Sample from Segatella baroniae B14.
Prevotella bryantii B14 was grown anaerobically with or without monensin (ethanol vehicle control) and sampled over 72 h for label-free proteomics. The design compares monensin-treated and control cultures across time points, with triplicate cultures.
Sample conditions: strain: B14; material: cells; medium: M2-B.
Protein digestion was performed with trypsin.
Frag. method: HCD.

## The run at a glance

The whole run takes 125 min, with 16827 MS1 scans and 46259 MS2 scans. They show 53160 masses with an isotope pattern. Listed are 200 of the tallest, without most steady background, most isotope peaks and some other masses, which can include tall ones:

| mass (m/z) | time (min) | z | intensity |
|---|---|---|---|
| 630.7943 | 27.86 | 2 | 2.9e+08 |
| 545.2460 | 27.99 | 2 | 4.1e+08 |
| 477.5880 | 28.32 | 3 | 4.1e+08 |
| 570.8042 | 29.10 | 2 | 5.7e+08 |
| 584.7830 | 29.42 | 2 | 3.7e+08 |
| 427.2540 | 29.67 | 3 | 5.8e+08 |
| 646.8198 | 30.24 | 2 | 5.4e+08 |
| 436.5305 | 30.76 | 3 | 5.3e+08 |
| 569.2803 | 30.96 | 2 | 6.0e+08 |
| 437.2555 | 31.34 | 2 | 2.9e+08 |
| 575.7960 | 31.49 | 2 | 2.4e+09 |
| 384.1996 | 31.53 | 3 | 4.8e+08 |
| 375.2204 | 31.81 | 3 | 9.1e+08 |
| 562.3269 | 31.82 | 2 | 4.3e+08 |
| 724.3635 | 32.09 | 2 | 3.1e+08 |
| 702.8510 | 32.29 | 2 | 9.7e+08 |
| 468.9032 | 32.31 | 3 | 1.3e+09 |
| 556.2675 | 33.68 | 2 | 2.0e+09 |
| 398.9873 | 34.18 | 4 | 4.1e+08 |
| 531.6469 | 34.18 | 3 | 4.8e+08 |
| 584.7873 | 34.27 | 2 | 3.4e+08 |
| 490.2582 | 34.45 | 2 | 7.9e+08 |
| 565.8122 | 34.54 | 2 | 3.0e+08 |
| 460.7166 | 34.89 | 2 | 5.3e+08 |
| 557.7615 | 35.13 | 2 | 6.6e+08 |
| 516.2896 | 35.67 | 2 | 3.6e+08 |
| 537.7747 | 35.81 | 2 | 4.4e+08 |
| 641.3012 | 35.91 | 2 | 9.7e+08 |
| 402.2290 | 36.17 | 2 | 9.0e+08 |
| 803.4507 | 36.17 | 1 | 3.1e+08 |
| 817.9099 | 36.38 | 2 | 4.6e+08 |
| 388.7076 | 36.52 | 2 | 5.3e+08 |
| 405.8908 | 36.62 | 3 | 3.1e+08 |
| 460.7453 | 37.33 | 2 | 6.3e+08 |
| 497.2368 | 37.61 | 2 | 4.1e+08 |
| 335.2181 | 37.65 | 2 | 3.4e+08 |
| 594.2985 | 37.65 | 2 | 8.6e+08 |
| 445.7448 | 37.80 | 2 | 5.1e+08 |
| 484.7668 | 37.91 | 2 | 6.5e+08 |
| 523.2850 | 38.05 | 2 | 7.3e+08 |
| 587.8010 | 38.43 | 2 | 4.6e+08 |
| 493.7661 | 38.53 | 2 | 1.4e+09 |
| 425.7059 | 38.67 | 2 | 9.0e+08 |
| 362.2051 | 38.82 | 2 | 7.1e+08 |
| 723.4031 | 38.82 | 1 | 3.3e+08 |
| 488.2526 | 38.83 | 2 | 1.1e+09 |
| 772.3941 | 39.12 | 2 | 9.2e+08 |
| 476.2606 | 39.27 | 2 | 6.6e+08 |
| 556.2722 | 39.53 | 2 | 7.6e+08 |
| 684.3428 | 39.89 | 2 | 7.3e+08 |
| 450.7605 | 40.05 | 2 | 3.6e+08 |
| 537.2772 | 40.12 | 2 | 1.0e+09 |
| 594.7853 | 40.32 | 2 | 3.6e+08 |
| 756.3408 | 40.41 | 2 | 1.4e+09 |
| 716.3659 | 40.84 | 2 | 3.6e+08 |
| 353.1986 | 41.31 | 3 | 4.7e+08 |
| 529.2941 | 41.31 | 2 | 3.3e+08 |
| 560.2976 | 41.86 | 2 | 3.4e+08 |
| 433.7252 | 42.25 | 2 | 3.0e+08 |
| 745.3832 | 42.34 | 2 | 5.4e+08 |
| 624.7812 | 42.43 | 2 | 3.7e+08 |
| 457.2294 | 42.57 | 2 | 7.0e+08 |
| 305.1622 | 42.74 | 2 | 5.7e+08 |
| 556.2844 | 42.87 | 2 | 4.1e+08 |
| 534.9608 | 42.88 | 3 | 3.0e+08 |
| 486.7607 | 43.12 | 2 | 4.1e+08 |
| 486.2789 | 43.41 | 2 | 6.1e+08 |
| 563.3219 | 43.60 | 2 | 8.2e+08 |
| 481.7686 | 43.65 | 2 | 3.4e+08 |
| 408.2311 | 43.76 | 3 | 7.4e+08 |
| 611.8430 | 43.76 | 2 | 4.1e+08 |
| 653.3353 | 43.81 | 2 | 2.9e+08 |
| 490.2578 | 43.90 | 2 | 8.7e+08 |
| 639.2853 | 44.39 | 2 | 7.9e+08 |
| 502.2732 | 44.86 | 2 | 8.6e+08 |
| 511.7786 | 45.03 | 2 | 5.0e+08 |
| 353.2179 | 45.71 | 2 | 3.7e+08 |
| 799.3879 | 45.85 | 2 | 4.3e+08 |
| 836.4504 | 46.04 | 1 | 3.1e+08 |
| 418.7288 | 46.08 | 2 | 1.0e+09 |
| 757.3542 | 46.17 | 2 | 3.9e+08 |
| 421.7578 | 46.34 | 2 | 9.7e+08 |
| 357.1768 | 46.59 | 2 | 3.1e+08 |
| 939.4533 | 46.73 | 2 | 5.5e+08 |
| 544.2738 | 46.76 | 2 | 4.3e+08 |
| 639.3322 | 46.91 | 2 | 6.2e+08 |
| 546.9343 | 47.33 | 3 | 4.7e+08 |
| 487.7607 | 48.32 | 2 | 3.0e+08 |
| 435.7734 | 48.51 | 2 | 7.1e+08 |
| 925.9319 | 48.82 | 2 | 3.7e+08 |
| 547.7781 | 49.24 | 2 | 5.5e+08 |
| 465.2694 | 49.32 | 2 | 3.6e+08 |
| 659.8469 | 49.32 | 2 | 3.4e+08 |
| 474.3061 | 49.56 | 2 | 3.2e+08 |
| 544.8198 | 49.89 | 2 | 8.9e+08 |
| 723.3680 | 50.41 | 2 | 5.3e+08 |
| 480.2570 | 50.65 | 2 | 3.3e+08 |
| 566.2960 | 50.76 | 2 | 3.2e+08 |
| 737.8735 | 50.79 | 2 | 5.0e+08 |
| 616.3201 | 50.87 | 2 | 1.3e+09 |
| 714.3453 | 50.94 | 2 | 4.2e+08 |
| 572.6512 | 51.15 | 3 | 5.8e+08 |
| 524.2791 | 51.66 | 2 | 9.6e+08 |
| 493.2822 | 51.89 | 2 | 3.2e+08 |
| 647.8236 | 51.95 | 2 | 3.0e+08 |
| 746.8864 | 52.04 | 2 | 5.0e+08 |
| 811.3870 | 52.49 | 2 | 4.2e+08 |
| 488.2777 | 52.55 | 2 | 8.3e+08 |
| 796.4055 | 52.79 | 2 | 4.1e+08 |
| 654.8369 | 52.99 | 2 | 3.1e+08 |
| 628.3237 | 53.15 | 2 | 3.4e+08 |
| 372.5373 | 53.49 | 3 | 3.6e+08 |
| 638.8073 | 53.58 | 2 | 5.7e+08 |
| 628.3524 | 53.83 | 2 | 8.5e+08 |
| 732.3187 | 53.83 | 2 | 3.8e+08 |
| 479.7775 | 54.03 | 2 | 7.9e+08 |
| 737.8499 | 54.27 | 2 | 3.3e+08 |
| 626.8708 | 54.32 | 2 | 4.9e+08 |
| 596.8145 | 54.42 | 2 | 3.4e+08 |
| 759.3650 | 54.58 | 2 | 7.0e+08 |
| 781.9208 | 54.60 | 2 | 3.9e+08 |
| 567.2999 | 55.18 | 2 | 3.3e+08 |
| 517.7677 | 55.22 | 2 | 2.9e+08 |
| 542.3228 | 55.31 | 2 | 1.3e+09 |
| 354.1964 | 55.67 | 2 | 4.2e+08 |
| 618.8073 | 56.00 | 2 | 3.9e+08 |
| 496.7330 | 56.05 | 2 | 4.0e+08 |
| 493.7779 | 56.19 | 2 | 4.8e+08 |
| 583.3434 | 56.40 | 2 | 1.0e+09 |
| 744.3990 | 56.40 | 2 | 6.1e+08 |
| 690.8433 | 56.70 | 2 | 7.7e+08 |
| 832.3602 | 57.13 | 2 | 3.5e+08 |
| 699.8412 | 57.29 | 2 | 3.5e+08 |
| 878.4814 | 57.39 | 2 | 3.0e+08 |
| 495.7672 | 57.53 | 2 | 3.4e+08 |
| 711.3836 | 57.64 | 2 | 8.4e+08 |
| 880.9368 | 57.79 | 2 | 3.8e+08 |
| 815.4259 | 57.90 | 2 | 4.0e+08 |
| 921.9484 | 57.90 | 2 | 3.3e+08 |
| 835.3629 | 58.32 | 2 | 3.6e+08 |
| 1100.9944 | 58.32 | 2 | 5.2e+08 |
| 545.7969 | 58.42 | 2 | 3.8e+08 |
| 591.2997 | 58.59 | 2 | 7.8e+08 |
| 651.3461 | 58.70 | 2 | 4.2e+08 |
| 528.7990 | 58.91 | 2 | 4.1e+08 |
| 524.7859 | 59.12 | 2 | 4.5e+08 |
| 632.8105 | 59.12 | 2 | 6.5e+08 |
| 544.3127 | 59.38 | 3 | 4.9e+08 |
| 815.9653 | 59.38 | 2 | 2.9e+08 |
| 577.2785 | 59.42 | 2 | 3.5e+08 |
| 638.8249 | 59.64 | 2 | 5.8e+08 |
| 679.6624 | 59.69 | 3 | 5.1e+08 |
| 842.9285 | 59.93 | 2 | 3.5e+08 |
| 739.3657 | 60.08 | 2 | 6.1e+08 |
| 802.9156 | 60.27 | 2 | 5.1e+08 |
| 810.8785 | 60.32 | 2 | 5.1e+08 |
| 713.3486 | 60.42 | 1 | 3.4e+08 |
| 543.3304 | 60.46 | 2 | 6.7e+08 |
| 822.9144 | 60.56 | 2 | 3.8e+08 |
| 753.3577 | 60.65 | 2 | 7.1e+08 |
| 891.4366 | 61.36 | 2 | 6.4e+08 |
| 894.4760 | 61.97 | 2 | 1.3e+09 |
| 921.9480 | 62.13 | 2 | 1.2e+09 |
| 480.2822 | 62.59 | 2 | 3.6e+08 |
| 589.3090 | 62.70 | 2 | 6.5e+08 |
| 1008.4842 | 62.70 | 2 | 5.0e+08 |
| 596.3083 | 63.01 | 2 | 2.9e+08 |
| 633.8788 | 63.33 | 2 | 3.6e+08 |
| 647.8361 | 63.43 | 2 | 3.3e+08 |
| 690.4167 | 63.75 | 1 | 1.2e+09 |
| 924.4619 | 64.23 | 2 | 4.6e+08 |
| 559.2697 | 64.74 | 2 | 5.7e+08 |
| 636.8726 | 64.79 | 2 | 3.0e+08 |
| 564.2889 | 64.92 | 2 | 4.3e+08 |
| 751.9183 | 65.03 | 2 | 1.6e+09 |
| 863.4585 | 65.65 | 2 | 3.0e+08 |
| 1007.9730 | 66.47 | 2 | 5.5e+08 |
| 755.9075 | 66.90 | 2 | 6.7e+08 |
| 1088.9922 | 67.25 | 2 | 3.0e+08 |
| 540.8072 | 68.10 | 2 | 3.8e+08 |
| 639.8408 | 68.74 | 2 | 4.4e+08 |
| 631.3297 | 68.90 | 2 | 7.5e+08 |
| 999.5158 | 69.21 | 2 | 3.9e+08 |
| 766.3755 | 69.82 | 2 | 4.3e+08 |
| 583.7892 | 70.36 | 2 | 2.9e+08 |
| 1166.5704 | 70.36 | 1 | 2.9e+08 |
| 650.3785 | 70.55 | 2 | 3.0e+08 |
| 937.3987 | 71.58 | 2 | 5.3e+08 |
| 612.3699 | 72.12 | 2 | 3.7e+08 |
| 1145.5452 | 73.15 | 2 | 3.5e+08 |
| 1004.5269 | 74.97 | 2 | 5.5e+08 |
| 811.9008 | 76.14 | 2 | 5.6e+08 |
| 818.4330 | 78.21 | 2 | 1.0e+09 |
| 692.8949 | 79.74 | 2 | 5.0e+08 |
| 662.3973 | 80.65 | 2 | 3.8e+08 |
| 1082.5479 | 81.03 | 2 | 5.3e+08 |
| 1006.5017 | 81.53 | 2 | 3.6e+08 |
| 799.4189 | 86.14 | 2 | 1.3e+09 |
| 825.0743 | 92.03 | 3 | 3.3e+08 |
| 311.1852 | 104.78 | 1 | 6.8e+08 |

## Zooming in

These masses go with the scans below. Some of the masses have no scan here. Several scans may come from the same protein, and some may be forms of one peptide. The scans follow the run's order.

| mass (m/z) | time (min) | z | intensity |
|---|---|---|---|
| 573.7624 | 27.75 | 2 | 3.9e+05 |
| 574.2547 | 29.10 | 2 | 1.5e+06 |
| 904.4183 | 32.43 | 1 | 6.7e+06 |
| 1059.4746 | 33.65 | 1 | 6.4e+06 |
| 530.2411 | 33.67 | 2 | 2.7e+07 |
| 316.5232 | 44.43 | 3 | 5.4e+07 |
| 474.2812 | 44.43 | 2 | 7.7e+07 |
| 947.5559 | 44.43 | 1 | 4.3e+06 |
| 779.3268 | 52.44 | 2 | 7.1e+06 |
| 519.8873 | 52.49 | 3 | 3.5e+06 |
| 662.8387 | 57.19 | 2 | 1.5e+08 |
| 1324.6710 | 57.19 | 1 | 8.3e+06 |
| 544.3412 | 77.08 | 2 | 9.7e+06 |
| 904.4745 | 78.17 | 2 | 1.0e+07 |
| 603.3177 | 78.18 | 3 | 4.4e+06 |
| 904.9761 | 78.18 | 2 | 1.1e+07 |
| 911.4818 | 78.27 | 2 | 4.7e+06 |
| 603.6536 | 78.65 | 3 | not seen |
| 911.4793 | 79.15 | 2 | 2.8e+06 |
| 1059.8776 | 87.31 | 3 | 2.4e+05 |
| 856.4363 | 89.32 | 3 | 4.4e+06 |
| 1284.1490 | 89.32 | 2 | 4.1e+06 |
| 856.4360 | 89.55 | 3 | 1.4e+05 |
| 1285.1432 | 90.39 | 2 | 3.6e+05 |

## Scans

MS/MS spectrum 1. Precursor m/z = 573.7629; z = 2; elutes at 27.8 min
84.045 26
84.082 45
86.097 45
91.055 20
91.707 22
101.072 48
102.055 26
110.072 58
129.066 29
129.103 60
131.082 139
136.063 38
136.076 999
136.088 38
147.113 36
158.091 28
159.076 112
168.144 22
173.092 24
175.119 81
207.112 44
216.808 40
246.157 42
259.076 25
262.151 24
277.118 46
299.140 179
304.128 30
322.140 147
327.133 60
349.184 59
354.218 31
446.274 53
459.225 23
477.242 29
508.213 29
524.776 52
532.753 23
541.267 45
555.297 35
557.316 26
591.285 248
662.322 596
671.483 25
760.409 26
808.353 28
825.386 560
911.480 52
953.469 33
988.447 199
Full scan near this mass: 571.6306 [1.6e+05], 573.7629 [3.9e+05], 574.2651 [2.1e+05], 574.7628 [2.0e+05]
Matches:
* SAYYANQSSR [very high]
Peak annotations:
136.08: immonium Y
662.32: y6
825.39: y7
591.29: y5
988.45: y8
299.14: int. YY-CO
322.14: b3
131.08: a2
159.08: b2
175.12: y1
327.13: int. YY
349.18: y3
101.07: immonium Q
304.13: b3-H2O
477.24: y4
158.09: y1-NH3
808.35: y7-NH3
84.05: immonium Q-NH3
262.15: y2

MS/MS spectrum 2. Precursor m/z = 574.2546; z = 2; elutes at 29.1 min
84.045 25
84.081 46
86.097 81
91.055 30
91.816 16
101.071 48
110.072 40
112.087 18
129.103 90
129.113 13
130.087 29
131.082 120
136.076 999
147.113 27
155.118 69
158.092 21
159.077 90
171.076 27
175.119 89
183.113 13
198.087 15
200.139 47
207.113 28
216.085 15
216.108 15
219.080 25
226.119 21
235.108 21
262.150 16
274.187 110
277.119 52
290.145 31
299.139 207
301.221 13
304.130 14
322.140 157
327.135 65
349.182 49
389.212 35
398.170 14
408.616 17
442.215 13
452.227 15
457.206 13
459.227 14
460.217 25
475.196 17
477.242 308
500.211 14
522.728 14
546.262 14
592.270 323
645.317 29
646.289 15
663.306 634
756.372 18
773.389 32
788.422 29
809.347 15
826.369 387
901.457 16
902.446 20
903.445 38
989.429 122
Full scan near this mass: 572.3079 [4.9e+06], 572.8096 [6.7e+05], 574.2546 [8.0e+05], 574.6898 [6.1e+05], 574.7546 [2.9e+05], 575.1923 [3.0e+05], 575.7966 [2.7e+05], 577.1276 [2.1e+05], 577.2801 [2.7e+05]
Compared with scan 1, this peptide measures about 0.98 Da heavier. Recurring here: that scan's b2, b3, y1, y2, y3 and y4. Moved by the same mass: scan 1's y5 to 592.27, y6 to 663.31, y7 to 826.37, y8 to 989.43.
Matches:
* SAYYAN[Deamidated]QSSR [very high]
Peak annotations:
136.08: immonium Y
663.31: y6
826.37: y7
592.27: y5
477.24: y4
299.14: int. YY-CO
322.14: b3
989.43: y8
131.08: a2
159.08: b2
175.12: y1
327.14: int. YY
349.18: y3
101.07: immonium Q
207.11: int. AY-CO
460.22: y4-NH3
84.05: immonium Q-NH3
235.11: int. AY
158.09: y1-NH3
112.09: immonium R-NH3
262.15: y2
809.35: y7-NH3
304.13: b3-H2O
398.17: int. AYY
459.23: y4-H2O
129.11: immonium R

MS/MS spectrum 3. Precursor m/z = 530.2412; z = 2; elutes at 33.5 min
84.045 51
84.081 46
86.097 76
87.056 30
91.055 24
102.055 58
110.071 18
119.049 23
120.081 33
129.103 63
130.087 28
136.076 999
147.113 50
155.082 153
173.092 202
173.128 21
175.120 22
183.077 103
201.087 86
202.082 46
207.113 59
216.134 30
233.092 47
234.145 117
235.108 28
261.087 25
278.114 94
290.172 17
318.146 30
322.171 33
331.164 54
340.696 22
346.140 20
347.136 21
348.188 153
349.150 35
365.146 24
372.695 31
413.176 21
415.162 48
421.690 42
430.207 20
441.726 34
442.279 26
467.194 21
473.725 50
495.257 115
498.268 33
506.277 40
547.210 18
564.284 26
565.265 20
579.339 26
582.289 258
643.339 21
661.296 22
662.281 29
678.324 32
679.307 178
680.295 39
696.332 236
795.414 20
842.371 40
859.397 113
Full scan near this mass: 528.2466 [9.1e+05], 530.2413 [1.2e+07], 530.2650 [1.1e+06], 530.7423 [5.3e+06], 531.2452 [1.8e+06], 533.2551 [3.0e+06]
Matches:
* EAYNSFNSK [very high]
Peak annotations:
136.08: immonium Y
582.29: y5
696.33: y6
173.09: a2
679.31: y6-NH3
348.19: y3
234.15: y2
495.26: y4
859.40: y7
183.08: b2-H2O
278.11: int. YN
201.09: b2
129.10: y1-H2O
207.11: int. AY-CO
102.06: a1
331.16: y3-NH3
84.05: immonium E-H2O
147.11: y1
202.08: int. NS
84.08: immonium K-NH3
421.69: y7-NH3++
842.37: y7-NH3
349.15: int. AYN
120.08: immonium F
678.32: y6-H2O
87.06: immonium N
216.13: y2-H2O
235.11: int. AY
130.09: y1-NH3
564.28: y5-H2O
365.15: int. YNS
347.14: int. YNS-H2O
565.27: y5-NH3
346.14: b3-H2O
547.21: b5-H2O

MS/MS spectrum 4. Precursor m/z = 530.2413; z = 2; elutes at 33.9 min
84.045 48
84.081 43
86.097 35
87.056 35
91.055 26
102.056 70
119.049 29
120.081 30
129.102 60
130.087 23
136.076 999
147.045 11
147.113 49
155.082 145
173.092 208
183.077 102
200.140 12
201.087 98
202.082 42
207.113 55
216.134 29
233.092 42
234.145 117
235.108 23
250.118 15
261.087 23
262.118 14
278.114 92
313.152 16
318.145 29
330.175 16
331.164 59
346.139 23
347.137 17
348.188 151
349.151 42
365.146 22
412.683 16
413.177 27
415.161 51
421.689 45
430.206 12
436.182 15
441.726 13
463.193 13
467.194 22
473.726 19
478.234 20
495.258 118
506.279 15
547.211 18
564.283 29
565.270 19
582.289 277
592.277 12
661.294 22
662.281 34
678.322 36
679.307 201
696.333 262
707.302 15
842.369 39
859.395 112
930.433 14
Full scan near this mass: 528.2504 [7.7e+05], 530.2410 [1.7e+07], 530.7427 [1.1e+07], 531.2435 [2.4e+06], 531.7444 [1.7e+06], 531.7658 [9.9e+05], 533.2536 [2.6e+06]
The same precursor as scan 3 and at about the same time. Recurring here: that scan's b2, y1, y2, y3, y4, y5, y6 and y7.
Matches:
* EAYNSFNSK [very high]
Peak annotations:
136.08: immonium Y
582.29: y5
696.33: y6
173.09: a2
679.31: y6-NH3
348.19: y3
495.26: y4
234.15: y2
859.40: y7
183.08: b2-H2O
201.09: b2
278.11: int. YN
102.06: a1
129.10: y1-H2O
331.16: y3-NH3
207.11: int. AY-CO
147.11: y1
84.05: immonium E-H2O
421.69: y7-NH3++
84.08: immonium K-NH3
202.08: int. NS
349.15: int. AYN
842.37: y7-NH3
678.32: y6-H2O
87.06: immonium N
120.08: immonium F
216.13: y2-H2O
564.28: y5-H2O
346.14: b3-H2O
235.11: int. AY
130.09: y1-NH3
365.15: int. YNS
478.23: y4-NH3
547.21: b5-H2O
347.14: int. YNS-H2O
330.18: y3-H2O
436.18: int. AYNS
250.12: int. YN-CO
262.12: int. FN
930.43: y8
463.19: int. NSFN
430.21: y7++

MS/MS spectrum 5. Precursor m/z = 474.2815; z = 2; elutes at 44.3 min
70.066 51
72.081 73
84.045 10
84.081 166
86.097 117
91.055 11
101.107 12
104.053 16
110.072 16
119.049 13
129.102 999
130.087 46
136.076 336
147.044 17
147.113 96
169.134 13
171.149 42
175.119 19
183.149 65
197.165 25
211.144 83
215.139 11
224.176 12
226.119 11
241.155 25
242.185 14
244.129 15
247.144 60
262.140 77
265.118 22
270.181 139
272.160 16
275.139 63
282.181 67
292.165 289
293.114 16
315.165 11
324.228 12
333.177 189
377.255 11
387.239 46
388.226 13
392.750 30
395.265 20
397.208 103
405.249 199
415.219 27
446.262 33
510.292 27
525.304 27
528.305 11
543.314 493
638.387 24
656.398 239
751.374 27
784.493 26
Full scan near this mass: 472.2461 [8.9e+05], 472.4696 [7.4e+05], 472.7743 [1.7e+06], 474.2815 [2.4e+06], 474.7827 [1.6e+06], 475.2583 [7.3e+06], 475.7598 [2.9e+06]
Matches:
* YKIPIADK [very high]
Peak annotations:
129.10: y1-H2O
543.31: y5
136.08: immonium Y
292.17: b2
656.40: y6
405.25: b3
333.18: y3
84.08: immonium K-NH3
86.10: immonium L/I
397.21: int. PIAD
147.11: y1
211.14: int. IP
262.14: y2
282.18: int. PIA
183.15: int. IP-CO
275.14: b2-NH3
70.07: immonium P
130.09: y1-NH3
387.24: b3-H2O
446.26: y4
392.75: y7++
525.30: y5-H2O
784.49: y7
638.39: y6-H2O
395.27: int. IPIA
272.16: y5++
244.13: y2-H2O
242.19: int. KI
388.23: b3-NH3
101.11: immonium K
324.23: int. IPI
315.17: y3-H2O
377.26: a3

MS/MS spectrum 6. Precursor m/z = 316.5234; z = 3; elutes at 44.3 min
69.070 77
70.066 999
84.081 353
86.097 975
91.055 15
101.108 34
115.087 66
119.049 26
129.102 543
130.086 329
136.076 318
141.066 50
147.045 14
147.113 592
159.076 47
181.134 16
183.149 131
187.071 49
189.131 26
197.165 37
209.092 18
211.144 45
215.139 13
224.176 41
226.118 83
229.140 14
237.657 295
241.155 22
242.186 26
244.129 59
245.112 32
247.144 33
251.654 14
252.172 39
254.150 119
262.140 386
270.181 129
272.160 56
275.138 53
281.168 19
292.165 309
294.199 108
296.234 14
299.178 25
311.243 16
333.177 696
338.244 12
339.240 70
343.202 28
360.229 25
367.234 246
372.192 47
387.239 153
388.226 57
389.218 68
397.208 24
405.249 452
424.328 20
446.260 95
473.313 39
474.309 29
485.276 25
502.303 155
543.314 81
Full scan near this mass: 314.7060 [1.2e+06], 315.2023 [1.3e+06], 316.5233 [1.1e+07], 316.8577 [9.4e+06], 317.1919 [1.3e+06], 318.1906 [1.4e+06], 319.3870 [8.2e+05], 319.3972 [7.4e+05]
The same neutral mass as scan 5, at another charge and at about the same time. Shared peaks include scan 5's b2, b3, y1, y2, y3, y4, y5 and y5++.
Matches:
* YKIPIADK [very high]
Peak annotations:
70.07: immonium P
86.10: immonium L/I
333.18: y3
147.11: y1
129.10: y1-H2O
405.25: b3
262.14: y2
84.08: immonium K-NH3
130.09: y1-NH3
136.08: immonium Y
292.17: b2
502.30: b4
387.24: b3-H2O
183.15: int. IP-CO
446.26: y4
543.31: y5
339.24: int. KIP
244.13: y2-H2O
388.23: b3-NH3
272.16: y5++
275.14: b2-NH3
187.07: int. AD
159.08: int. AD-CO
211.14: int. IP
101.11: immonium K
245.11: y2-NH3
474.31: a4
242.19: int. KI
485.28: b4-NH3
397.21: int. PIAD
251.65: b4++

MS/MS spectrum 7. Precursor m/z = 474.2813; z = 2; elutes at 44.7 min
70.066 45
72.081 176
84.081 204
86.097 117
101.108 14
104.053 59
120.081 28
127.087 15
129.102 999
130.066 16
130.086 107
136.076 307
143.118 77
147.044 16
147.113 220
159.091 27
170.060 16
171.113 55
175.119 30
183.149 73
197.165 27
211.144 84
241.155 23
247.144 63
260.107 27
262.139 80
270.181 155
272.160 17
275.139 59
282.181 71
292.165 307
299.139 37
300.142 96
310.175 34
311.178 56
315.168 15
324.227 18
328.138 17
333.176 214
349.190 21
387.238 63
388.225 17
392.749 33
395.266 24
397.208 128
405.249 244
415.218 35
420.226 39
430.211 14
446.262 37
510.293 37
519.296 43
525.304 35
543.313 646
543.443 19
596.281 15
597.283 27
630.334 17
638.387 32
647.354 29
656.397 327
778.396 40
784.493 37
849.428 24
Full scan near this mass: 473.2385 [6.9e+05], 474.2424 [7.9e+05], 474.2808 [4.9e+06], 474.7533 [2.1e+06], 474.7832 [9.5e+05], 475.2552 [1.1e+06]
Same neutral mass as scan 6, in a different charge state and at about the same time. The peaks in common include that scan's b2, b3, y1, y2, y3, y4, y5 and y5++.
Matches:
* YKIPIADK [very high]
Peak annotations:
129.10: y1-H2O
543.31: y5
656.40: y6
136.08: immonium Y
292.17: b2
405.25: b3
147.11: y1
333.18: y3
84.08: immonium K-NH3
397.21: int. PIAD
86.10: immonium L/I
130.09: y1-NH3
211.14: int. IP
262.14: y2
183.15: int. IP-CO
282.18: int. PIA
387.24: b3-H2O
275.14: b2-NH3
70.07: immonium P
446.26: y4
784.49: y7
525.30: y5-H2O
392.75: y7++
638.39: y6-H2O
395.27: int. IPIA
324.23: int. IPI
272.16: y5++
388.23: b3-NH3
315.17: y3-H2O
101.11: immonium K

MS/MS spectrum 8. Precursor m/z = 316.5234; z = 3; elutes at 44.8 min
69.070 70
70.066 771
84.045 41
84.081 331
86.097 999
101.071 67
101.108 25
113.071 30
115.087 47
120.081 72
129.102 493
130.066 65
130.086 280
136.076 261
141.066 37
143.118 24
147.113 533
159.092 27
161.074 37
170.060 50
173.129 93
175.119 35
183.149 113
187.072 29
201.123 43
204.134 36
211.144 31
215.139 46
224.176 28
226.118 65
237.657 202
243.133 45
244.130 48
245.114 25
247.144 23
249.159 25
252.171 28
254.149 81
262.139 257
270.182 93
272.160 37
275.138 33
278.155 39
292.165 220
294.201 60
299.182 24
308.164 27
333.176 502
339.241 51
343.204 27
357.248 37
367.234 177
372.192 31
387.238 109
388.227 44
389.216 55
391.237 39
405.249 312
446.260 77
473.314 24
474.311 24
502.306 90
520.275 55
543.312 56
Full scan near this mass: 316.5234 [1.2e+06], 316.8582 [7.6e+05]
The same precursor as scan 6 and at about the same time. Recurring here: that scan's b3, b4, y1, y2, y3, y4, y5 and y5++.
Matches:
* YKIPIADK [very high]
Peak annotations:
86.10: immonium L/I
70.07: immonium P
147.11: y1
333.18: y3
129.10: y1-H2O
84.08: immonium K-NH3
405.25: b3
130.09: y1-NH3
136.08: immonium Y
262.14: y2
292.17: b2
183.15: int. IP-CO
387.24: b3-H2O
502.31: b4
446.26: y4
543.31: y5
339.24: int. KIP
244.13: y2-H2O
388.23: b3-NH3
272.16: y5++
275.14: b2-NH3
211.14: int. IP
187.07: int. AD
101.11: immonium K
245.11: y2-NH3

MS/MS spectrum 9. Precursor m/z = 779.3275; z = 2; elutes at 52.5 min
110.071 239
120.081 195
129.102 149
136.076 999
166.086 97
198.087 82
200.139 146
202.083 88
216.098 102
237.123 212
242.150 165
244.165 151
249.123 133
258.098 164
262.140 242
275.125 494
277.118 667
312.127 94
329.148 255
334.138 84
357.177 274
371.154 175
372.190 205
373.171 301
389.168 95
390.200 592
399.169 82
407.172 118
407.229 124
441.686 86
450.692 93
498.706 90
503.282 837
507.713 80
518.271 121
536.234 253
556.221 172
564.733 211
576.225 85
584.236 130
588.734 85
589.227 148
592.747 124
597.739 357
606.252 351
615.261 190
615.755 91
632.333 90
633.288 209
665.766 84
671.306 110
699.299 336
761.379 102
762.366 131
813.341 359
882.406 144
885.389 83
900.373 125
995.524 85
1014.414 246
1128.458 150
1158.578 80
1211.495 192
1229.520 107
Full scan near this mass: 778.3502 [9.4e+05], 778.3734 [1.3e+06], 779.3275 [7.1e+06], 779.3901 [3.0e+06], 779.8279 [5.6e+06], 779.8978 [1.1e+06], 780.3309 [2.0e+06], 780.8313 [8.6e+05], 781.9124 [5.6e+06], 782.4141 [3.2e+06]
Matches:
* HHNFYNSNNTYF [very high]
Peak annotations:
136.08: immonium Y
275.13: b2
813.34: b6
606.25: b10-H2O++
699.30: b5
329.15: y2
536.23: b4
1014.41: b8
110.07: immonium H
564.73: b9++
120.08: immonium F
1211.50: b10-H2O
615.26: b10++
371.15: b3-H2O
556.22: b9-NH3++
1128.46: b9
900.37: b7
407.17: b6++
671.31: a5
216.10: int. NT
166.09: y1
389.17: b3
450.69: b7++
498.71: b8-H2O++
202.08: int. NS
441.69: b7-H2O++
198.09: int. NT-H2O
507.71: b8++

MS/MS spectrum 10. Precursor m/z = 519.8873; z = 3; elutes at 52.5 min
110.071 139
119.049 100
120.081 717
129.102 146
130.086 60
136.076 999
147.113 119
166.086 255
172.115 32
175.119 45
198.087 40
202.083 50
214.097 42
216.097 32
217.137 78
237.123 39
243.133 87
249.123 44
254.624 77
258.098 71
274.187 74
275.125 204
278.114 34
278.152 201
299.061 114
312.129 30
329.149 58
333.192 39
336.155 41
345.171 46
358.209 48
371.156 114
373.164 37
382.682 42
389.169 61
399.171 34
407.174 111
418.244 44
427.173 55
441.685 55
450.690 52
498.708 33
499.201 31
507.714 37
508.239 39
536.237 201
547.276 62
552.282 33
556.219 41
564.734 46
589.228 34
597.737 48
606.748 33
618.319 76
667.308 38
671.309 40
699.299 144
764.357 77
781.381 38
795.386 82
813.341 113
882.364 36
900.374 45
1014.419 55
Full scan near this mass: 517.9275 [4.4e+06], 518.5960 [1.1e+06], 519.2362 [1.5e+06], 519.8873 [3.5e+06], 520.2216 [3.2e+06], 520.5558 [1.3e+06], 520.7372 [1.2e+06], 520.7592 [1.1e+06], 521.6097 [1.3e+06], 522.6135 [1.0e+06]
The same neutral mass as scan 9, in a different charge state and at about the same time. Shared peaks include that scan's b6++, b7, b7++, b8, b8++, b9++, y1 and y2.
Matches:
* HHNFYNSNNTYF [very high]
Peak annotations:
136.08: immonium Y
120.08: immonium F
166.09: y1
275.13: b2
536.24: b4
699.30: b5
110.07: immonium H
371.16: b3-H2O
813.34: b6
407.17: b6++
389.17: b3
329.15: y2
441.69: b7-H2O++
1014.42: b8
450.69: b7++
202.08: int. NS
564.73: b9++
900.37: b7
556.22: b9-NH3++
198.09: int. NT-H2O
671.31: a5
508.24: a4
507.71: b8++
882.36: b7-H2O
278.11: int. YN
498.71: b8-H2O++
606.75: b10-NH3++
216.10: int. NT
499.20: b8-NH3++

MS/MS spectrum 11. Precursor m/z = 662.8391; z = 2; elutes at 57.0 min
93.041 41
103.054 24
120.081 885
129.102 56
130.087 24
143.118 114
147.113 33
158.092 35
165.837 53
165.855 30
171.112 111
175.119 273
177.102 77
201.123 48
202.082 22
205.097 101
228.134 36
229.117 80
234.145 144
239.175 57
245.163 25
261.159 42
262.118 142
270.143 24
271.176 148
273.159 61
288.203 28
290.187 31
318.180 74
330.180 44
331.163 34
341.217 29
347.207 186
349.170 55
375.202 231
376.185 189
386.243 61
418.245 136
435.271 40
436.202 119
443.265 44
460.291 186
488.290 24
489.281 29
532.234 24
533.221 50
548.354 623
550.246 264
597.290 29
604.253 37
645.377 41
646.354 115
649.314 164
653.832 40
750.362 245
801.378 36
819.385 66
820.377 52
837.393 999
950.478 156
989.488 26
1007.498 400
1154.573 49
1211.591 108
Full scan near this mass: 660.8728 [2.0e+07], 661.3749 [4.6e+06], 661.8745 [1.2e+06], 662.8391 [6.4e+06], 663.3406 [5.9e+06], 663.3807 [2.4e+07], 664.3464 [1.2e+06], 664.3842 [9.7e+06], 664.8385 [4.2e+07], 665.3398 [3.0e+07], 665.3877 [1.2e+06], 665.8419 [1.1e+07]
Matches:
* LGFGISTVNSDSK [very high]
Peak annotations:
837.39: y8
120.08: immonium F
1007.50: y10
550.25: y5
750.36: y7
375.20: b4
460.29: a5
347.21: a4
649.31: y6
950.48: y9
234.15: y2
262.12: int. GFG
436.20: y4
143.12: a2
171.11: b2
1211.59: y12
205.10: int. GF
177.10: int. GF-CO
318.18: b3
819.39: y8-H2O
129.10: y1-H2O
349.17: y3
533.22: y5-NH3
1154.57: y11
201.12: int. IS
653.83: p-H2O++
331.16: y3-H2O
147.11: y1
290.19: a3
597.29: y12-H2O++
989.49: y10-H2O
130.09: y1-NH3
532.23: y5-H2O
488.29: b5
202.08: int. NS

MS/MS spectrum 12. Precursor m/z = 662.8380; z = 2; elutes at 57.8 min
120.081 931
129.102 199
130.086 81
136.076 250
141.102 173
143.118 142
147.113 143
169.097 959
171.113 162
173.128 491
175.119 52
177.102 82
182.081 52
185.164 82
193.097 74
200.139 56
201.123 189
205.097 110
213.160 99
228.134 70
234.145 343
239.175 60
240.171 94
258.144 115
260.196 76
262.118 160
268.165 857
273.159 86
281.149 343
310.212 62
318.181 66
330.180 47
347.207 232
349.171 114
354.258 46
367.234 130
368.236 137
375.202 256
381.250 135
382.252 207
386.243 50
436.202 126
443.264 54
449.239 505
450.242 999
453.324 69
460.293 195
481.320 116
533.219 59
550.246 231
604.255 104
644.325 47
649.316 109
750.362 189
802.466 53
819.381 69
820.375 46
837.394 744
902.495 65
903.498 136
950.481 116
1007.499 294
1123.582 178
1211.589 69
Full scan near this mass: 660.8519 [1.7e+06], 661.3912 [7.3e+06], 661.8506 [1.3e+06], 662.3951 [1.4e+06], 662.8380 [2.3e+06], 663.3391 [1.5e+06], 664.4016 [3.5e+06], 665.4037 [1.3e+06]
The same precursor as scan 11. Recurring here: scan 11's y4, y5, y6, y7, y8, y9, y10 and y12.
Matches:
* LGFGISTVNSDSK [very high]
Peak annotations:
120.08: immonium F
837.39: y8
234.15: y2
1007.50: y10
375.20: b4
347.21: a4
550.25: y5
129.10: y1-H2O
750.36: y7
171.11: b2
262.12: int. GFG
147.11: y1
143.12: a2
436.20: y4
950.48: y9
258.14: int. GIS
349.17: y3
649.32: y6
130.09: y1-NH3
819.38: y8-H2O
1211.59: y12
318.18: b3
533.22: y5-NH3
820.38: y8-NH3

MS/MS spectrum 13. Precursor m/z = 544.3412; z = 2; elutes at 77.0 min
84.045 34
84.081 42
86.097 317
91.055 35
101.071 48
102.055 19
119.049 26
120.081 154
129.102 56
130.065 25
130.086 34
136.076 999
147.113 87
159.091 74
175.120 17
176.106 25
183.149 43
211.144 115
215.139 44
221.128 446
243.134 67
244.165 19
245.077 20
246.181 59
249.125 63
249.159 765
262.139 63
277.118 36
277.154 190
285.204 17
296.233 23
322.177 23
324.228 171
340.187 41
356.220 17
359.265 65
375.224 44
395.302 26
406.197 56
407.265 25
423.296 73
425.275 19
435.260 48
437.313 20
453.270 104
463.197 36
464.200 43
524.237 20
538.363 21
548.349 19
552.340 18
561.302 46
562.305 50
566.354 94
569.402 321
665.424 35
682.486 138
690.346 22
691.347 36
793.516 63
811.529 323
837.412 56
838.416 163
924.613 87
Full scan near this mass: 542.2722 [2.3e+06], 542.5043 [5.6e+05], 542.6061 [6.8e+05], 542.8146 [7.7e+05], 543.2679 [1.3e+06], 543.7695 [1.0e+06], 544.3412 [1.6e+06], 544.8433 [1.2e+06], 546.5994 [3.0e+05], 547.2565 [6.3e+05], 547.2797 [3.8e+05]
Matches:
* YLELPLIVK [very high]
Peak annotations:
136.08: immonium Y
249.16: a2
811.53: y7
569.40: y5
86.10: immonium L/I
277.15: b2
324.23: int. LPL
682.49: y6
211.14: int. LP
453.27: int. LELP
924.61: y8
147.11: y1
423.30: int. PLIV
243.13: int. LE
359.27: y3
793.52: y7-H2O
246.18: y2
406.20: b3
129.10: y1-H2O
215.14: int. LE-CO
183.15: int. LP-CO
84.08: immonium K-NH3
340.19: int. ELP
84.05: immonium E-H2O
130.09: y1-NH3
322.18: int. ELP-H2O
437.31: int. LPLI
102.06: immonium E
285.20: y5++
356.22: int. LEL

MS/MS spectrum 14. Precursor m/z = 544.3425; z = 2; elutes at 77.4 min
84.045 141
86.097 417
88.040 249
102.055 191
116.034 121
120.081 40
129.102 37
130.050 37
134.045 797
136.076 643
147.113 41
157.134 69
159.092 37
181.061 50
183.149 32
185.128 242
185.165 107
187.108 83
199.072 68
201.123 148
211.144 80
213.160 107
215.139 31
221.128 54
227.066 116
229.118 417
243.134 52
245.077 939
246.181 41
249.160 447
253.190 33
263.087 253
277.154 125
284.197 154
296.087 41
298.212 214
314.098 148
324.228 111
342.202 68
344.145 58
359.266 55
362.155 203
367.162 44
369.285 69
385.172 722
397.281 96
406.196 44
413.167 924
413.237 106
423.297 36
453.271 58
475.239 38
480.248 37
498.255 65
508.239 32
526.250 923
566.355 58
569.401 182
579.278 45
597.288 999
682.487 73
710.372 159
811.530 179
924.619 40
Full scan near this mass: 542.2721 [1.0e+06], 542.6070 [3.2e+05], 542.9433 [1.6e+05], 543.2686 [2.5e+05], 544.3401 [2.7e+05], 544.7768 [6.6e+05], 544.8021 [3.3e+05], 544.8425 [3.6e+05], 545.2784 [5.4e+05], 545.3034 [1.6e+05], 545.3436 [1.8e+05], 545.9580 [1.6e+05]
Same precursor as scan 13 and at about the same time. Recurring here: scan 13's b3, y1, y2, y3, y5, y6, y7 and y8.
Matches:
* YLELPLIVK [high]
Peak annotations:
136.08: immonium Y
249.16: a2
86.10: immonium L/I
102.06: immonium E
569.40: y5
811.53: y7
84.05: immonium E-H2O
277.15: b2
682.49: y6
359.27: y3
406.20: b3
246.18: y2
147.11: y1
924.62: y8
129.10: y1-H2O

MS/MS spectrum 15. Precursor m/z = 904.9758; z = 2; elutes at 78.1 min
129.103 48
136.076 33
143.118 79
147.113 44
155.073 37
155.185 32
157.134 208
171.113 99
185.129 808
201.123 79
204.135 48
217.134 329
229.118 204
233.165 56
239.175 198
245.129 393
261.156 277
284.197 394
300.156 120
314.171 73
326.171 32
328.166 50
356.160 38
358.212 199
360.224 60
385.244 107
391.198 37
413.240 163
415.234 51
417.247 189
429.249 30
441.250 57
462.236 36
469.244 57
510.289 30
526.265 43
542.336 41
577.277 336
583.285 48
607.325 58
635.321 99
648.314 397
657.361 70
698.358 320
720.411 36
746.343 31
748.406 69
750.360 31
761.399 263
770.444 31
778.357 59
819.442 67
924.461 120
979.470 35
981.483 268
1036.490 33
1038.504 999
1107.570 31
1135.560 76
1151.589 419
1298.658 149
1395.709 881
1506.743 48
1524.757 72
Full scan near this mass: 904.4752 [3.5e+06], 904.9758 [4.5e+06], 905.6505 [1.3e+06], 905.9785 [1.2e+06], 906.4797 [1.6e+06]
Matches:
* IAVEPFLGGYLAC[Carbamidomethyl]GVGGK isolated at M+1 [very high]
Peak annotations:
1038.50: y11
1395.71: y14
185.13: b2
1151.59: y12
648.31: y7
284.20: b3
245.13: int. PF
577.28: y6
217.13: int. PF-CO
698.36: y14++
261.16: y3
981.48: y10
761.40: y8
157.13: a2
229.12: int. VE
358.21: int. PFL
417.25: y5
413.24: b4
1298.66: y13
924.46: y9
300.16: int. AVE
385.24: a4
171.11: int. AV
635.32: int. PFLGGY
143.12: int. AV-CO
201.12: int. VE-CO
1524.76: y15
657.36: b6
360.22: y4
415.23: int. PFLG
129.10: y1-H2O
204.14: y2
1506.74: y15-H2O
147.11: y1
391.20: int. LGGY
136.08: immonium Y
326.17: int. VEP
770.44: b7
510.29: b5

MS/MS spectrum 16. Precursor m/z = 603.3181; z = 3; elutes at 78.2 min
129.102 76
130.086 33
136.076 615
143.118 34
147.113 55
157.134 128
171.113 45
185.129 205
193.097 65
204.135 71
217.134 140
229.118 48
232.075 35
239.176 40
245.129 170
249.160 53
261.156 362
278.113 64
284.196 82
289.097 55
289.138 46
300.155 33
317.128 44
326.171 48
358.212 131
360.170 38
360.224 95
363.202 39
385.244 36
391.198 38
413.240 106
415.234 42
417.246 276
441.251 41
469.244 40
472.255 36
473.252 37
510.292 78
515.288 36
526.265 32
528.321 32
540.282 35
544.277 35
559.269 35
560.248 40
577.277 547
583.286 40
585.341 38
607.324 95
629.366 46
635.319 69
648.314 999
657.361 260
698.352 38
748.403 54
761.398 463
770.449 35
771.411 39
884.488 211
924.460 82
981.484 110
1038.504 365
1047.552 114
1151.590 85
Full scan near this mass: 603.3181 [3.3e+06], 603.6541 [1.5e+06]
Matches:
* IAVEPFLGGYLAC[Carbamidomethyl]GVGGK [very high]
Peak annotations:
648.31: y7
136.08: immonium Y
577.28: y6
761.40: y8
1038.50: y11
261.16: y3
417.25: y5
657.36: b6
884.49: b9
185.13: b2
245.13: int. PF
217.13: int. PF-CO
358.21: int. PFL
157.13: a2
1047.55: b10
981.48: y10
413.24: b4
360.22: y4
1151.59: y12
924.46: y9
284.20: b3
510.29: b5
129.10: y1-H2O
204.14: y2
635.32: int. PFLGGY
278.11: int. GGY
289.10: int. AC[Carbamidomethyl]G
147.11: y1
229.12: int. VE
326.17: int. VEP
629.37: a6
289.14: y6++
171.11: int. AV
317.13: int. C[Carbamidomethyl]GV
415.23: int. PFLG
560.25: y6-NH3
698.35: y14++
391.20: int. LGGY
385.24: a4
472.26: int. PFLGG
770.45: b7
232.08: int. AC[Carbamidomethyl]
143.12: int. AV-CO
300.16: int. AVE
130.09: y1-NH3

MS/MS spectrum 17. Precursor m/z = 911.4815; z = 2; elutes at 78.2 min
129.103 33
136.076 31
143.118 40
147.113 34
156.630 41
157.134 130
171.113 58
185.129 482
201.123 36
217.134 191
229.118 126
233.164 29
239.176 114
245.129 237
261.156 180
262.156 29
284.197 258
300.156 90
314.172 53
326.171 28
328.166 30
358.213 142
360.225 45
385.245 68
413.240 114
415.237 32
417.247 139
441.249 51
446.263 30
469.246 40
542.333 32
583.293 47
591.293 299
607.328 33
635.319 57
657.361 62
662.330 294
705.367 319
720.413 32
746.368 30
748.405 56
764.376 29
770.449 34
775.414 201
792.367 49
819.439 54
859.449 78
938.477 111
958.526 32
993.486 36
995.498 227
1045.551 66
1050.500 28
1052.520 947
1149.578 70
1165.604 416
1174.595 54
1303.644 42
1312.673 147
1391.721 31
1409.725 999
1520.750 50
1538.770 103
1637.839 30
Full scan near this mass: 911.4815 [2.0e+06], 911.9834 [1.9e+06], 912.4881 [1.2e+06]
Compared with scan 16, this peptide measures about 14.02 Da heavier. Recurring here: scan 16's b3, b4, b6, b7, y1, y3, y4 and y5. Shifted by that mass: that scan's y6 to 591.29, y7 to 662.33, y8 to 775.41, y9 to 938.48, y10 to 995.50.
Matches:
* IAVEPFLGGYLAC[Propionamide]GVGGK [high]
Peak annotations:
1409.73: y14
1052.52: y11
185.13: b2
1165.60: y12
705.37: y14++
591.29: y6
662.33: y7
284.20: b3
245.13: int. PF
995.50: y10
775.41: y8
217.13: int. PF-CO
261.16: y3
1312.67: y13
358.21: int. PFL
417.25: y5
157.13: a2
229.12: int. VE
413.24: b4
938.48: y9
1538.77: y15
300.16: int. AVE
385.25: a4
657.36: b6
171.11: int. AV
635.32: int. PFLGGY
1520.75: y15-H2O
360.23: y4
143.12: int. AV-CO
201.12: int. VE-CO
147.11: y1
770.45: b7
129.10: y1-H2O
415.24: int. PFLG
136.08: immonium Y
1637.84: y16
326.17: int. VEP

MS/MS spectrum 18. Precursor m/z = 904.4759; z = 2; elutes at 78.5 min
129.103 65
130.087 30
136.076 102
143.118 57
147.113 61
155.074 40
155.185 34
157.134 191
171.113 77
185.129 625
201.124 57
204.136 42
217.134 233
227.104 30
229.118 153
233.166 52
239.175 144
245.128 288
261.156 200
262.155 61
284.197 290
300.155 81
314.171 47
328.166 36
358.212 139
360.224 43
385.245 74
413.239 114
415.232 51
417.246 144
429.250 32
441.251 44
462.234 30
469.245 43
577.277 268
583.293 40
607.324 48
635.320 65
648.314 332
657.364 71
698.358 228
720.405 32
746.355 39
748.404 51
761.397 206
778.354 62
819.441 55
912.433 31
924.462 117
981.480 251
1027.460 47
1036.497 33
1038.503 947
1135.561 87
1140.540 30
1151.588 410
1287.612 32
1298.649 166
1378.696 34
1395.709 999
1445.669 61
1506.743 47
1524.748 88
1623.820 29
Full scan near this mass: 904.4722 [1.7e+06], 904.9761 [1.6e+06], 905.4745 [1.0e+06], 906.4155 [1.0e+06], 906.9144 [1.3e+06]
The same neutral mass as scan 16, at another charge and at about the same time. The peaks in common include that scan's y6, y7, y8, y9, y10, y11, y12 and y14++.
Matches:
* IAVEPFLGGYLAC[Carbamidomethyl]GVGGK [very high]
Peak annotations:
1395.71: y14
1038.50: y11
185.13: b2
1151.59: y12
648.31: y7
284.20: b3
245.13: int. PF
577.28: y6
981.48: y10
217.13: int. PF-CO
698.36: y14++
761.40: y8
261.16: y3
157.13: a2
1298.65: y13
229.12: int. VE
417.25: y5
358.21: int. PFL
924.46: y9
413.24: b4
136.08: immonium Y
1524.75: y15
300.16: int. AVE
171.11: int. AV
385.25: a4
657.36: b6
129.10: y1-H2O
635.32: int. PFLGGY
147.11: y1
143.12: int. AV-CO
201.12: int. VE-CO
415.23: int. PFLG
1506.74: y15-H2O
360.22: y4
204.14: y2
227.10: int. EP
130.09: y1-NH3
1623.82: y16

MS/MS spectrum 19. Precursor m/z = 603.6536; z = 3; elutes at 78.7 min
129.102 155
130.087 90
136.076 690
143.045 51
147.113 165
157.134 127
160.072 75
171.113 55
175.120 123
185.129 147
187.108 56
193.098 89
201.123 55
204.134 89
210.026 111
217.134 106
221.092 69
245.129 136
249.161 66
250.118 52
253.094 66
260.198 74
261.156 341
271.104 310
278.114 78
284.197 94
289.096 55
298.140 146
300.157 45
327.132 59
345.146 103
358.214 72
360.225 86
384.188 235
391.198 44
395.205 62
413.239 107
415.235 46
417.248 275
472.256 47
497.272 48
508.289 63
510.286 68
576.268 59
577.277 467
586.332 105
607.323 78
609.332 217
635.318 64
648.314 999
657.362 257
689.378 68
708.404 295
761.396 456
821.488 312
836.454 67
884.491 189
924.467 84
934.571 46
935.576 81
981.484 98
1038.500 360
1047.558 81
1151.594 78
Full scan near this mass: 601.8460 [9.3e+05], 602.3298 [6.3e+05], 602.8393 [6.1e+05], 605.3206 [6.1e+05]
Matches:
* IAVEPFLGGYLAC[Carbamidomethyl]GVGGK isolated at M+1 [very high]
Peak annotations:
648.31: y7
136.08: immonium Y
577.28: y6
761.40: y8
1038.50: y11
261.16: y3
417.25: y5
657.36: b6
884.49: b9
147.11: y1
129.10: y1-H2O
185.13: b2
245.13: int. PF
157.13: a2
413.24: b4
217.13: int. PF-CO
981.48: y10
284.20: b3
130.09: y1-NH3
193.10: int. GY-CO
204.13: y2
360.23: y4
924.47: y9
1047.56: b10
1151.59: y12
278.11: int. GGY
358.21: int. PFL
221.09: int. GY
510.29: b5
635.32: int. PFLGGY
187.11: y2-NH3
171.11: int. AV
289.10: int. AC[Carbamidomethyl]G
472.26: int. PFLGG
415.24: int. PFLG
300.16: int. AVE
391.20: int. LGGY

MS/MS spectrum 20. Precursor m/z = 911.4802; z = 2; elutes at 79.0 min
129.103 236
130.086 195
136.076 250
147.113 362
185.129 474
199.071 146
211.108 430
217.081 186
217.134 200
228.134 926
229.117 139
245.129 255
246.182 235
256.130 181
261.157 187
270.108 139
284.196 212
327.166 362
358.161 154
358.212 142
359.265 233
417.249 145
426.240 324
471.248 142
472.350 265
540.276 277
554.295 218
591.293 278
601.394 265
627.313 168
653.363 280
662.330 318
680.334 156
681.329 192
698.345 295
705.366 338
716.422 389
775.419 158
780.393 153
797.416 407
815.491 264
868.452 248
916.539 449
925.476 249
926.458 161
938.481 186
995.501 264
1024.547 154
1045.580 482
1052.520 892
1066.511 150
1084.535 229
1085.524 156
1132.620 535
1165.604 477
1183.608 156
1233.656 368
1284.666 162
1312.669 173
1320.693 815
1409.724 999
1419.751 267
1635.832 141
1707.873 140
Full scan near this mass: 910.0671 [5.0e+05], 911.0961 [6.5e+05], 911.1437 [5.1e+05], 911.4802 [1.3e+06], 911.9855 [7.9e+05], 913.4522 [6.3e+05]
Same precursor as scan 17. The peaks in common include that scan's y8, y9, y10, y11, y12, y13, y14 and y14++.
Matches:
* IAVEPFLGGYLAC[Propionamide]GVGGK [high]
Peak annotations:
1409.72: y14
228.13: int. LGG
1052.52: y11
1165.60: y12
185.13: b2
147.11: y1
705.37: y14++
662.33: y7
591.29: y6
995.50: y10
136.08: immonium Y
129.10: y1-H2O
284.20: b3
130.09: y1-NH3
261.16: y3
938.48: y9
1312.67: y13
775.42: y8
417.25: y5
358.21: int. PFL

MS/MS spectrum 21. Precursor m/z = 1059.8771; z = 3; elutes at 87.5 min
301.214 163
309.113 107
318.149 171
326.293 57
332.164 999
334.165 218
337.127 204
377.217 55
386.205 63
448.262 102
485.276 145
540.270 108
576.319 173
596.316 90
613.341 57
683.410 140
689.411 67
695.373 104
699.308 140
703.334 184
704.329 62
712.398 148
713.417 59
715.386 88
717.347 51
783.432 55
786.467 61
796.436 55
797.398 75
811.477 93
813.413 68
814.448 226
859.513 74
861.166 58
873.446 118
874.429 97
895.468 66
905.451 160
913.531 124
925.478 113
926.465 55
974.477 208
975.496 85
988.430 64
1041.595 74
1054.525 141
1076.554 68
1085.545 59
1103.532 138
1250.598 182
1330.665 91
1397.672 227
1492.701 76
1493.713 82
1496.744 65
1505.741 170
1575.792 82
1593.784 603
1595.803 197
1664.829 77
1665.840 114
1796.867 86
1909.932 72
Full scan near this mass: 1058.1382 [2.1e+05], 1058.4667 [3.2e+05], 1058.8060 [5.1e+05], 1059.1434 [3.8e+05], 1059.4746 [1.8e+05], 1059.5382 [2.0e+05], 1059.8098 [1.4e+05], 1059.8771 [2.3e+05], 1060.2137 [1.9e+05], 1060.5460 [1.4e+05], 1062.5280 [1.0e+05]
Matches:
* TGLNVGAVVGTQLSSQAPVFFETGLYYTEK isolated at M+1 [very high]
Peak annotations:
1593.78: y13
1397.67: y11
974.48: y8
703.33: y5
1250.60: y10
712.40: b8
485.28: b5
1103.53: y9
873.45: y7
1665.84: y14 isotope
540.27: y4
695.37: b8-NH3
811.48: b9
596.32: b7-NH3
1575.79: y13-H2O
1664.83: y14
797.40: y13++
1496.74: y12
386.21: b4
613.34: b7

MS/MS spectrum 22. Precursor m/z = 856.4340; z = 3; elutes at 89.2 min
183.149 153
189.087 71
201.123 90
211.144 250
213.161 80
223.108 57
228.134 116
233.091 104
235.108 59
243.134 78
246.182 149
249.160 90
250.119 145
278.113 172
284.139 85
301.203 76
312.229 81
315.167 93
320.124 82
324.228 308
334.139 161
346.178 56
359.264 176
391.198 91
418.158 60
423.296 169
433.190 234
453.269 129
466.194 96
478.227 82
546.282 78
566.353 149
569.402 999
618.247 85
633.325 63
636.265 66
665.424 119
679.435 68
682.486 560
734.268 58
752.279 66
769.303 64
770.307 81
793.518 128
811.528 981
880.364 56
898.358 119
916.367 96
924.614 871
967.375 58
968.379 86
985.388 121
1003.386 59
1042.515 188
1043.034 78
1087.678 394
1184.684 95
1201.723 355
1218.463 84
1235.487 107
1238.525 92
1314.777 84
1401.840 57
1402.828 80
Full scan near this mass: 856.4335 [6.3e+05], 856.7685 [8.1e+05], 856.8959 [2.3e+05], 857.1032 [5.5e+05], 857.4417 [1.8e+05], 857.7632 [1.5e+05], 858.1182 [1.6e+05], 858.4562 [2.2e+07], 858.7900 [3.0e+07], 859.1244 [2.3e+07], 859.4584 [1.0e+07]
Compared with scan 14, the neutral mass is about 1479.61 Da heavier. The peaks in common include scan 14's y2, y3, y5, y6, y7 and y8.
Matches:
* STYNSTDFSYSLNYLELPLIVK [very high]
Peak annotations:
569.40: y5
811.53: y7
924.61: y8
682.49: y6
1087.68: y9
1201.72: y10
324.23: int. LPL
211.14: int. LP
359.26: y3
278.11: int. YN
423.30: int. PLIV
334.14: b3-H2O
183.15: int. LP-CO
246.18: y2
250.12: int. YN-CO
453.27: int. LELP
793.52: y7-H2O
985.39: b9-H2O
898.36: b8-H2O
228.13: int. LN
1235.49: b11-H2O
916.37: b8
466.19: b4
1184.68: y10-NH3
315.17: int. SLN
391.20: int. LNY
201.12: int. SL
478.23: int. YSLN
213.16: int. IV
1043.03: y18-NH3++
243.13: int. LE
189.09: b2
636.27: b6-H2O
752.28: b7-NH3
769.30: b7
418.16: int. NSTD
235.11: int. FS
1401.84: y12

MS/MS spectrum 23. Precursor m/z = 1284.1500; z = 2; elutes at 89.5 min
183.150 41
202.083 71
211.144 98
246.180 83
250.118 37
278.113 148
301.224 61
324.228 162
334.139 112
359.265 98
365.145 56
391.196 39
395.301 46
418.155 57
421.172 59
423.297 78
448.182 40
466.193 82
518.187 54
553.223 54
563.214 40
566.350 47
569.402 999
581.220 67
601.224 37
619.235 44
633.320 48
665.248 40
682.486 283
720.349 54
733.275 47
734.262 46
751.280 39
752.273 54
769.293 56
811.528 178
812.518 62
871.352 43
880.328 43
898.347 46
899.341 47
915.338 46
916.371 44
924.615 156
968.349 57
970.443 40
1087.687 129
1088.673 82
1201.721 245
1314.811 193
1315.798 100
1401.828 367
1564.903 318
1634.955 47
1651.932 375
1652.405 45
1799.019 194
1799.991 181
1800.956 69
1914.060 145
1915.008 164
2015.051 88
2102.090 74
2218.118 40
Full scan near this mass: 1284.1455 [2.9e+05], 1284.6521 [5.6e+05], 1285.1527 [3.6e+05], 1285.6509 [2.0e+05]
The same neutral mass as scan 22, in a different charge state and at about the same time. Shared peaks include scan 22's y3, y5, y6, y7, y8, y9, y10 and y12.
Matches:
* STYNSTDFSYSLNYLELPLIVK [very high]
Peak annotations:
569.40: y5
1651.93: y14
1401.83: y12
1564.90: y13
682.49: y6
1201.72: y10
1799.02: y15
1314.81: y11
811.53: y7
324.23: int. LPL
924.62: y8
278.11: int. YN
1914.06: y16
1087.69: y9
334.14: b3-H2O
359.27: y3
211.14: int. LP
2015.05: y17
246.18: y2
466.19: b4
423.30: int. PLIV
2102.09: y18
202.08: int. NS
418.16: int. NSTD
365.15: int. YNS
769.29: b7
752.27: b7-NH3
553.22: b5
899.34: b8-NH3
898.35: b8-H2O
916.37: b8
183.15: int. LP-CO
448.18: b4-H2O
391.20: int. LNY
751.28: b7-H2O
250.12: int. YN-CO

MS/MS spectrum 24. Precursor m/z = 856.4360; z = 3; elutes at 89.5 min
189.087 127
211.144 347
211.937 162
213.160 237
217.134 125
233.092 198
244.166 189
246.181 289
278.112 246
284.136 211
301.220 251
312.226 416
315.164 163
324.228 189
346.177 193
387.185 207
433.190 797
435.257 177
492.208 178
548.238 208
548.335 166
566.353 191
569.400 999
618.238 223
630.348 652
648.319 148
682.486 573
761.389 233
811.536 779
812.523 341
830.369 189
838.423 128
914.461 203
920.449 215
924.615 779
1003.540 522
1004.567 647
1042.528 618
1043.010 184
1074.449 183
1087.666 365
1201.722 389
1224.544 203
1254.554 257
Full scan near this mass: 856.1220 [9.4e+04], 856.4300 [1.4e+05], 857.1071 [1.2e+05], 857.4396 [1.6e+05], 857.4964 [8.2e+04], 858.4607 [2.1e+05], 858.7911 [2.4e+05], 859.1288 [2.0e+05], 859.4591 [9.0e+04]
Same neutral mass as scan 23, at another charge and at about the same time. Shared peaks include scan 23's y2, y5, y6, y7, y8, y9 and y10.
Matches:
* STYNSTDFSYSLNYLELPLIVK [high]
Peak annotations:
569.40: y5
811.54: y7
924.62: y8
682.49: y6
1201.72: y10
1087.67: y9
246.18: y2
324.23: int. LPL
315.16: int. SLN
189.09: b2

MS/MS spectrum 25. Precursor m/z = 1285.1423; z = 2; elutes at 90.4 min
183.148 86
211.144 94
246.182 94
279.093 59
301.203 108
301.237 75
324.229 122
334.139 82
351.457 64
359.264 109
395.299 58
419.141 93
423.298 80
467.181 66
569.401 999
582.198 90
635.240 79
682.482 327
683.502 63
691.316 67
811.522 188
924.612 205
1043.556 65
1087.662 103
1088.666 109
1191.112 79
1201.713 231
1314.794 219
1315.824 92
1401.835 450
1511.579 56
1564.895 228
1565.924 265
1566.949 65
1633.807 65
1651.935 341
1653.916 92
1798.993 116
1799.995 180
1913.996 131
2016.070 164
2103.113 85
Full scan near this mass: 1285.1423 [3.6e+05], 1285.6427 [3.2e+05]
Matches:
* STYN[Deamidated]STDFSYSLNYLELPLIVK isolated at M+1 [high]
Peak annotations:
569.40: y5
1401.84: y12
1651.94: y14
682.48: y6
1201.71: y10
1564.90: y13
1314.79: y11
924.61: y8
811.52: y7
1800.00: y15 isotope
1914.00: y16
324.23: int. LPL
1798.99: y15
359.26: y3
1088.67: y9 isotope
1087.66: y9
211.14: int. LP
246.18: y2
419.14: int. N[Deamidated]STD
183.15: int. LP-CO
334.14: b3-H2O
423.30: int. PLIV
467.18: b4

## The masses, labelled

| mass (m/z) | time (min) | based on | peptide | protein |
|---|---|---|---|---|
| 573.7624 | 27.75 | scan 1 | SAYYANQSSR | Outer membrane protein beta-barrel domain-containing protein (D8DZT1) |
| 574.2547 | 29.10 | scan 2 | SAYYAN[Deamidated]QSSR | Outer membrane protein beta-barrel domain-containing protein (D8DZT1) |
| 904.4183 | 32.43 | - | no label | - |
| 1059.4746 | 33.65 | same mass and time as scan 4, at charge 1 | EAYNSFNSK | Outer membrane protein beta-barrel domain-containing protein (D8DZT1) |
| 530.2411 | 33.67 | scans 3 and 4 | EAYNSFNSK | Outer membrane protein beta-barrel domain-containing protein (D8DZT1) |
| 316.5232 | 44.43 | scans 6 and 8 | YKIPIADK | Outer membrane protein beta-barrel domain-containing protein (D8DZT1) |
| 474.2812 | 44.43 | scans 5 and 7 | YKIPIADK | Outer membrane protein beta-barrel domain-containing protein (D8DZT1) |
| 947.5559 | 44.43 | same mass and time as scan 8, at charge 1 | YKIPIADK | Outer membrane protein beta-barrel domain-containing protein (D8DZT1) |
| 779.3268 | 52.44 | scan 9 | HHNFYNSNNTYF | Outer membrane protein beta-barrel domain-containing protein (D8DZT1) |
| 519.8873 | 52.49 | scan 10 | HHNFYNSNNTYF | Outer membrane protein beta-barrel domain-containing protein (D8DZT1) |
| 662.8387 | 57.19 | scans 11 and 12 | LGFGISTVNSDSK | Outer membrane protein beta-barrel domain-containing protein (D8DZT1) |
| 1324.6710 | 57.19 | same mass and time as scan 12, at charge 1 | LGFGISTVNSDSK | Outer membrane protein beta-barrel domain-containing protein (D8DZT1) |
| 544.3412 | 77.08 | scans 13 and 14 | YLELPLIVK | Outer membrane protein beta-barrel domain-containing protein (D8DZT1) |
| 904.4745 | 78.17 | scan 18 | IAVEPFLGGYLAC[Carbamidomethyl]GVGGK | Outer membrane protein beta-barrel domain-containing protein (D8DZT1) |
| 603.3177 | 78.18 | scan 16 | IAVEPFLGGYLAC[Carbamidomethyl]GVGGK | Outer membrane protein beta-barrel domain-containing protein (D8DZT1) |
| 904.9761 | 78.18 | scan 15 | IAVEPFLGGYLAC[Carbamidomethyl]GVGGK isolated at M+1 | Outer membrane protein beta-barrel domain-containing protein (D8DZT1) |
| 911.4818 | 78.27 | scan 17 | IAVEPFLGGYLAC[Propionamide]GVGGK | Outer membrane protein beta-barrel domain-containing protein (D8DZT1) |
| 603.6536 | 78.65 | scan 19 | IAVEPFLGGYLAC[Carbamidomethyl]GVGGK isolated at M+1 | Outer membrane protein beta-barrel domain-containing protein (D8DZT1) |
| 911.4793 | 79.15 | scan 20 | IAVEPFLGGYLAC[Propionamide]GVGGK | Outer membrane protein beta-barrel domain-containing protein (D8DZT1) |
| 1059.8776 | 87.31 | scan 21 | TGLNVGAVVGTQLSSQAPVFFETGLYYTEK isolated at M+1 | Outer membrane protein beta-barrel domain-containing protein (D8DZT1) |
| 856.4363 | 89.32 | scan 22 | STYNSTDFSYSLNYLELPLIVK | Outer membrane protein beta-barrel domain-containing protein (D8DZT1) |
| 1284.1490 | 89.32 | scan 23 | STYNSTDFSYSLNYLELPLIVK | Outer membrane protein beta-barrel domain-containing protein (D8DZT1) |
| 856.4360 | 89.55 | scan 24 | STYNSTDFSYSLNYLELPLIVK | Outer membrane protein beta-barrel domain-containing protein (D8DZT1) |
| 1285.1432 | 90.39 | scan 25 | STYN[Deamidated]STDFSYSLNYLELPLIVK isolated at M+1 | Outer membrane protein beta-barrel domain-containing protein (D8DZT1) |

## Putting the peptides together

- Scans 1, 2, 3, 4, 5, 6, 7, 8, 9, 10, 11, 12, 13, 14, 15, 16, 17, 18, 19, 20, 21, 22, 23, 24 and 25: 9 peptides of Outer membrane protein beta-barrel domain-containing protein (PBR_0546, D8DZT1, Segatella baroniae). These scans cover residues 37-58, 62-74, 83-112, 116-163 and 171-179 of its 237 residues.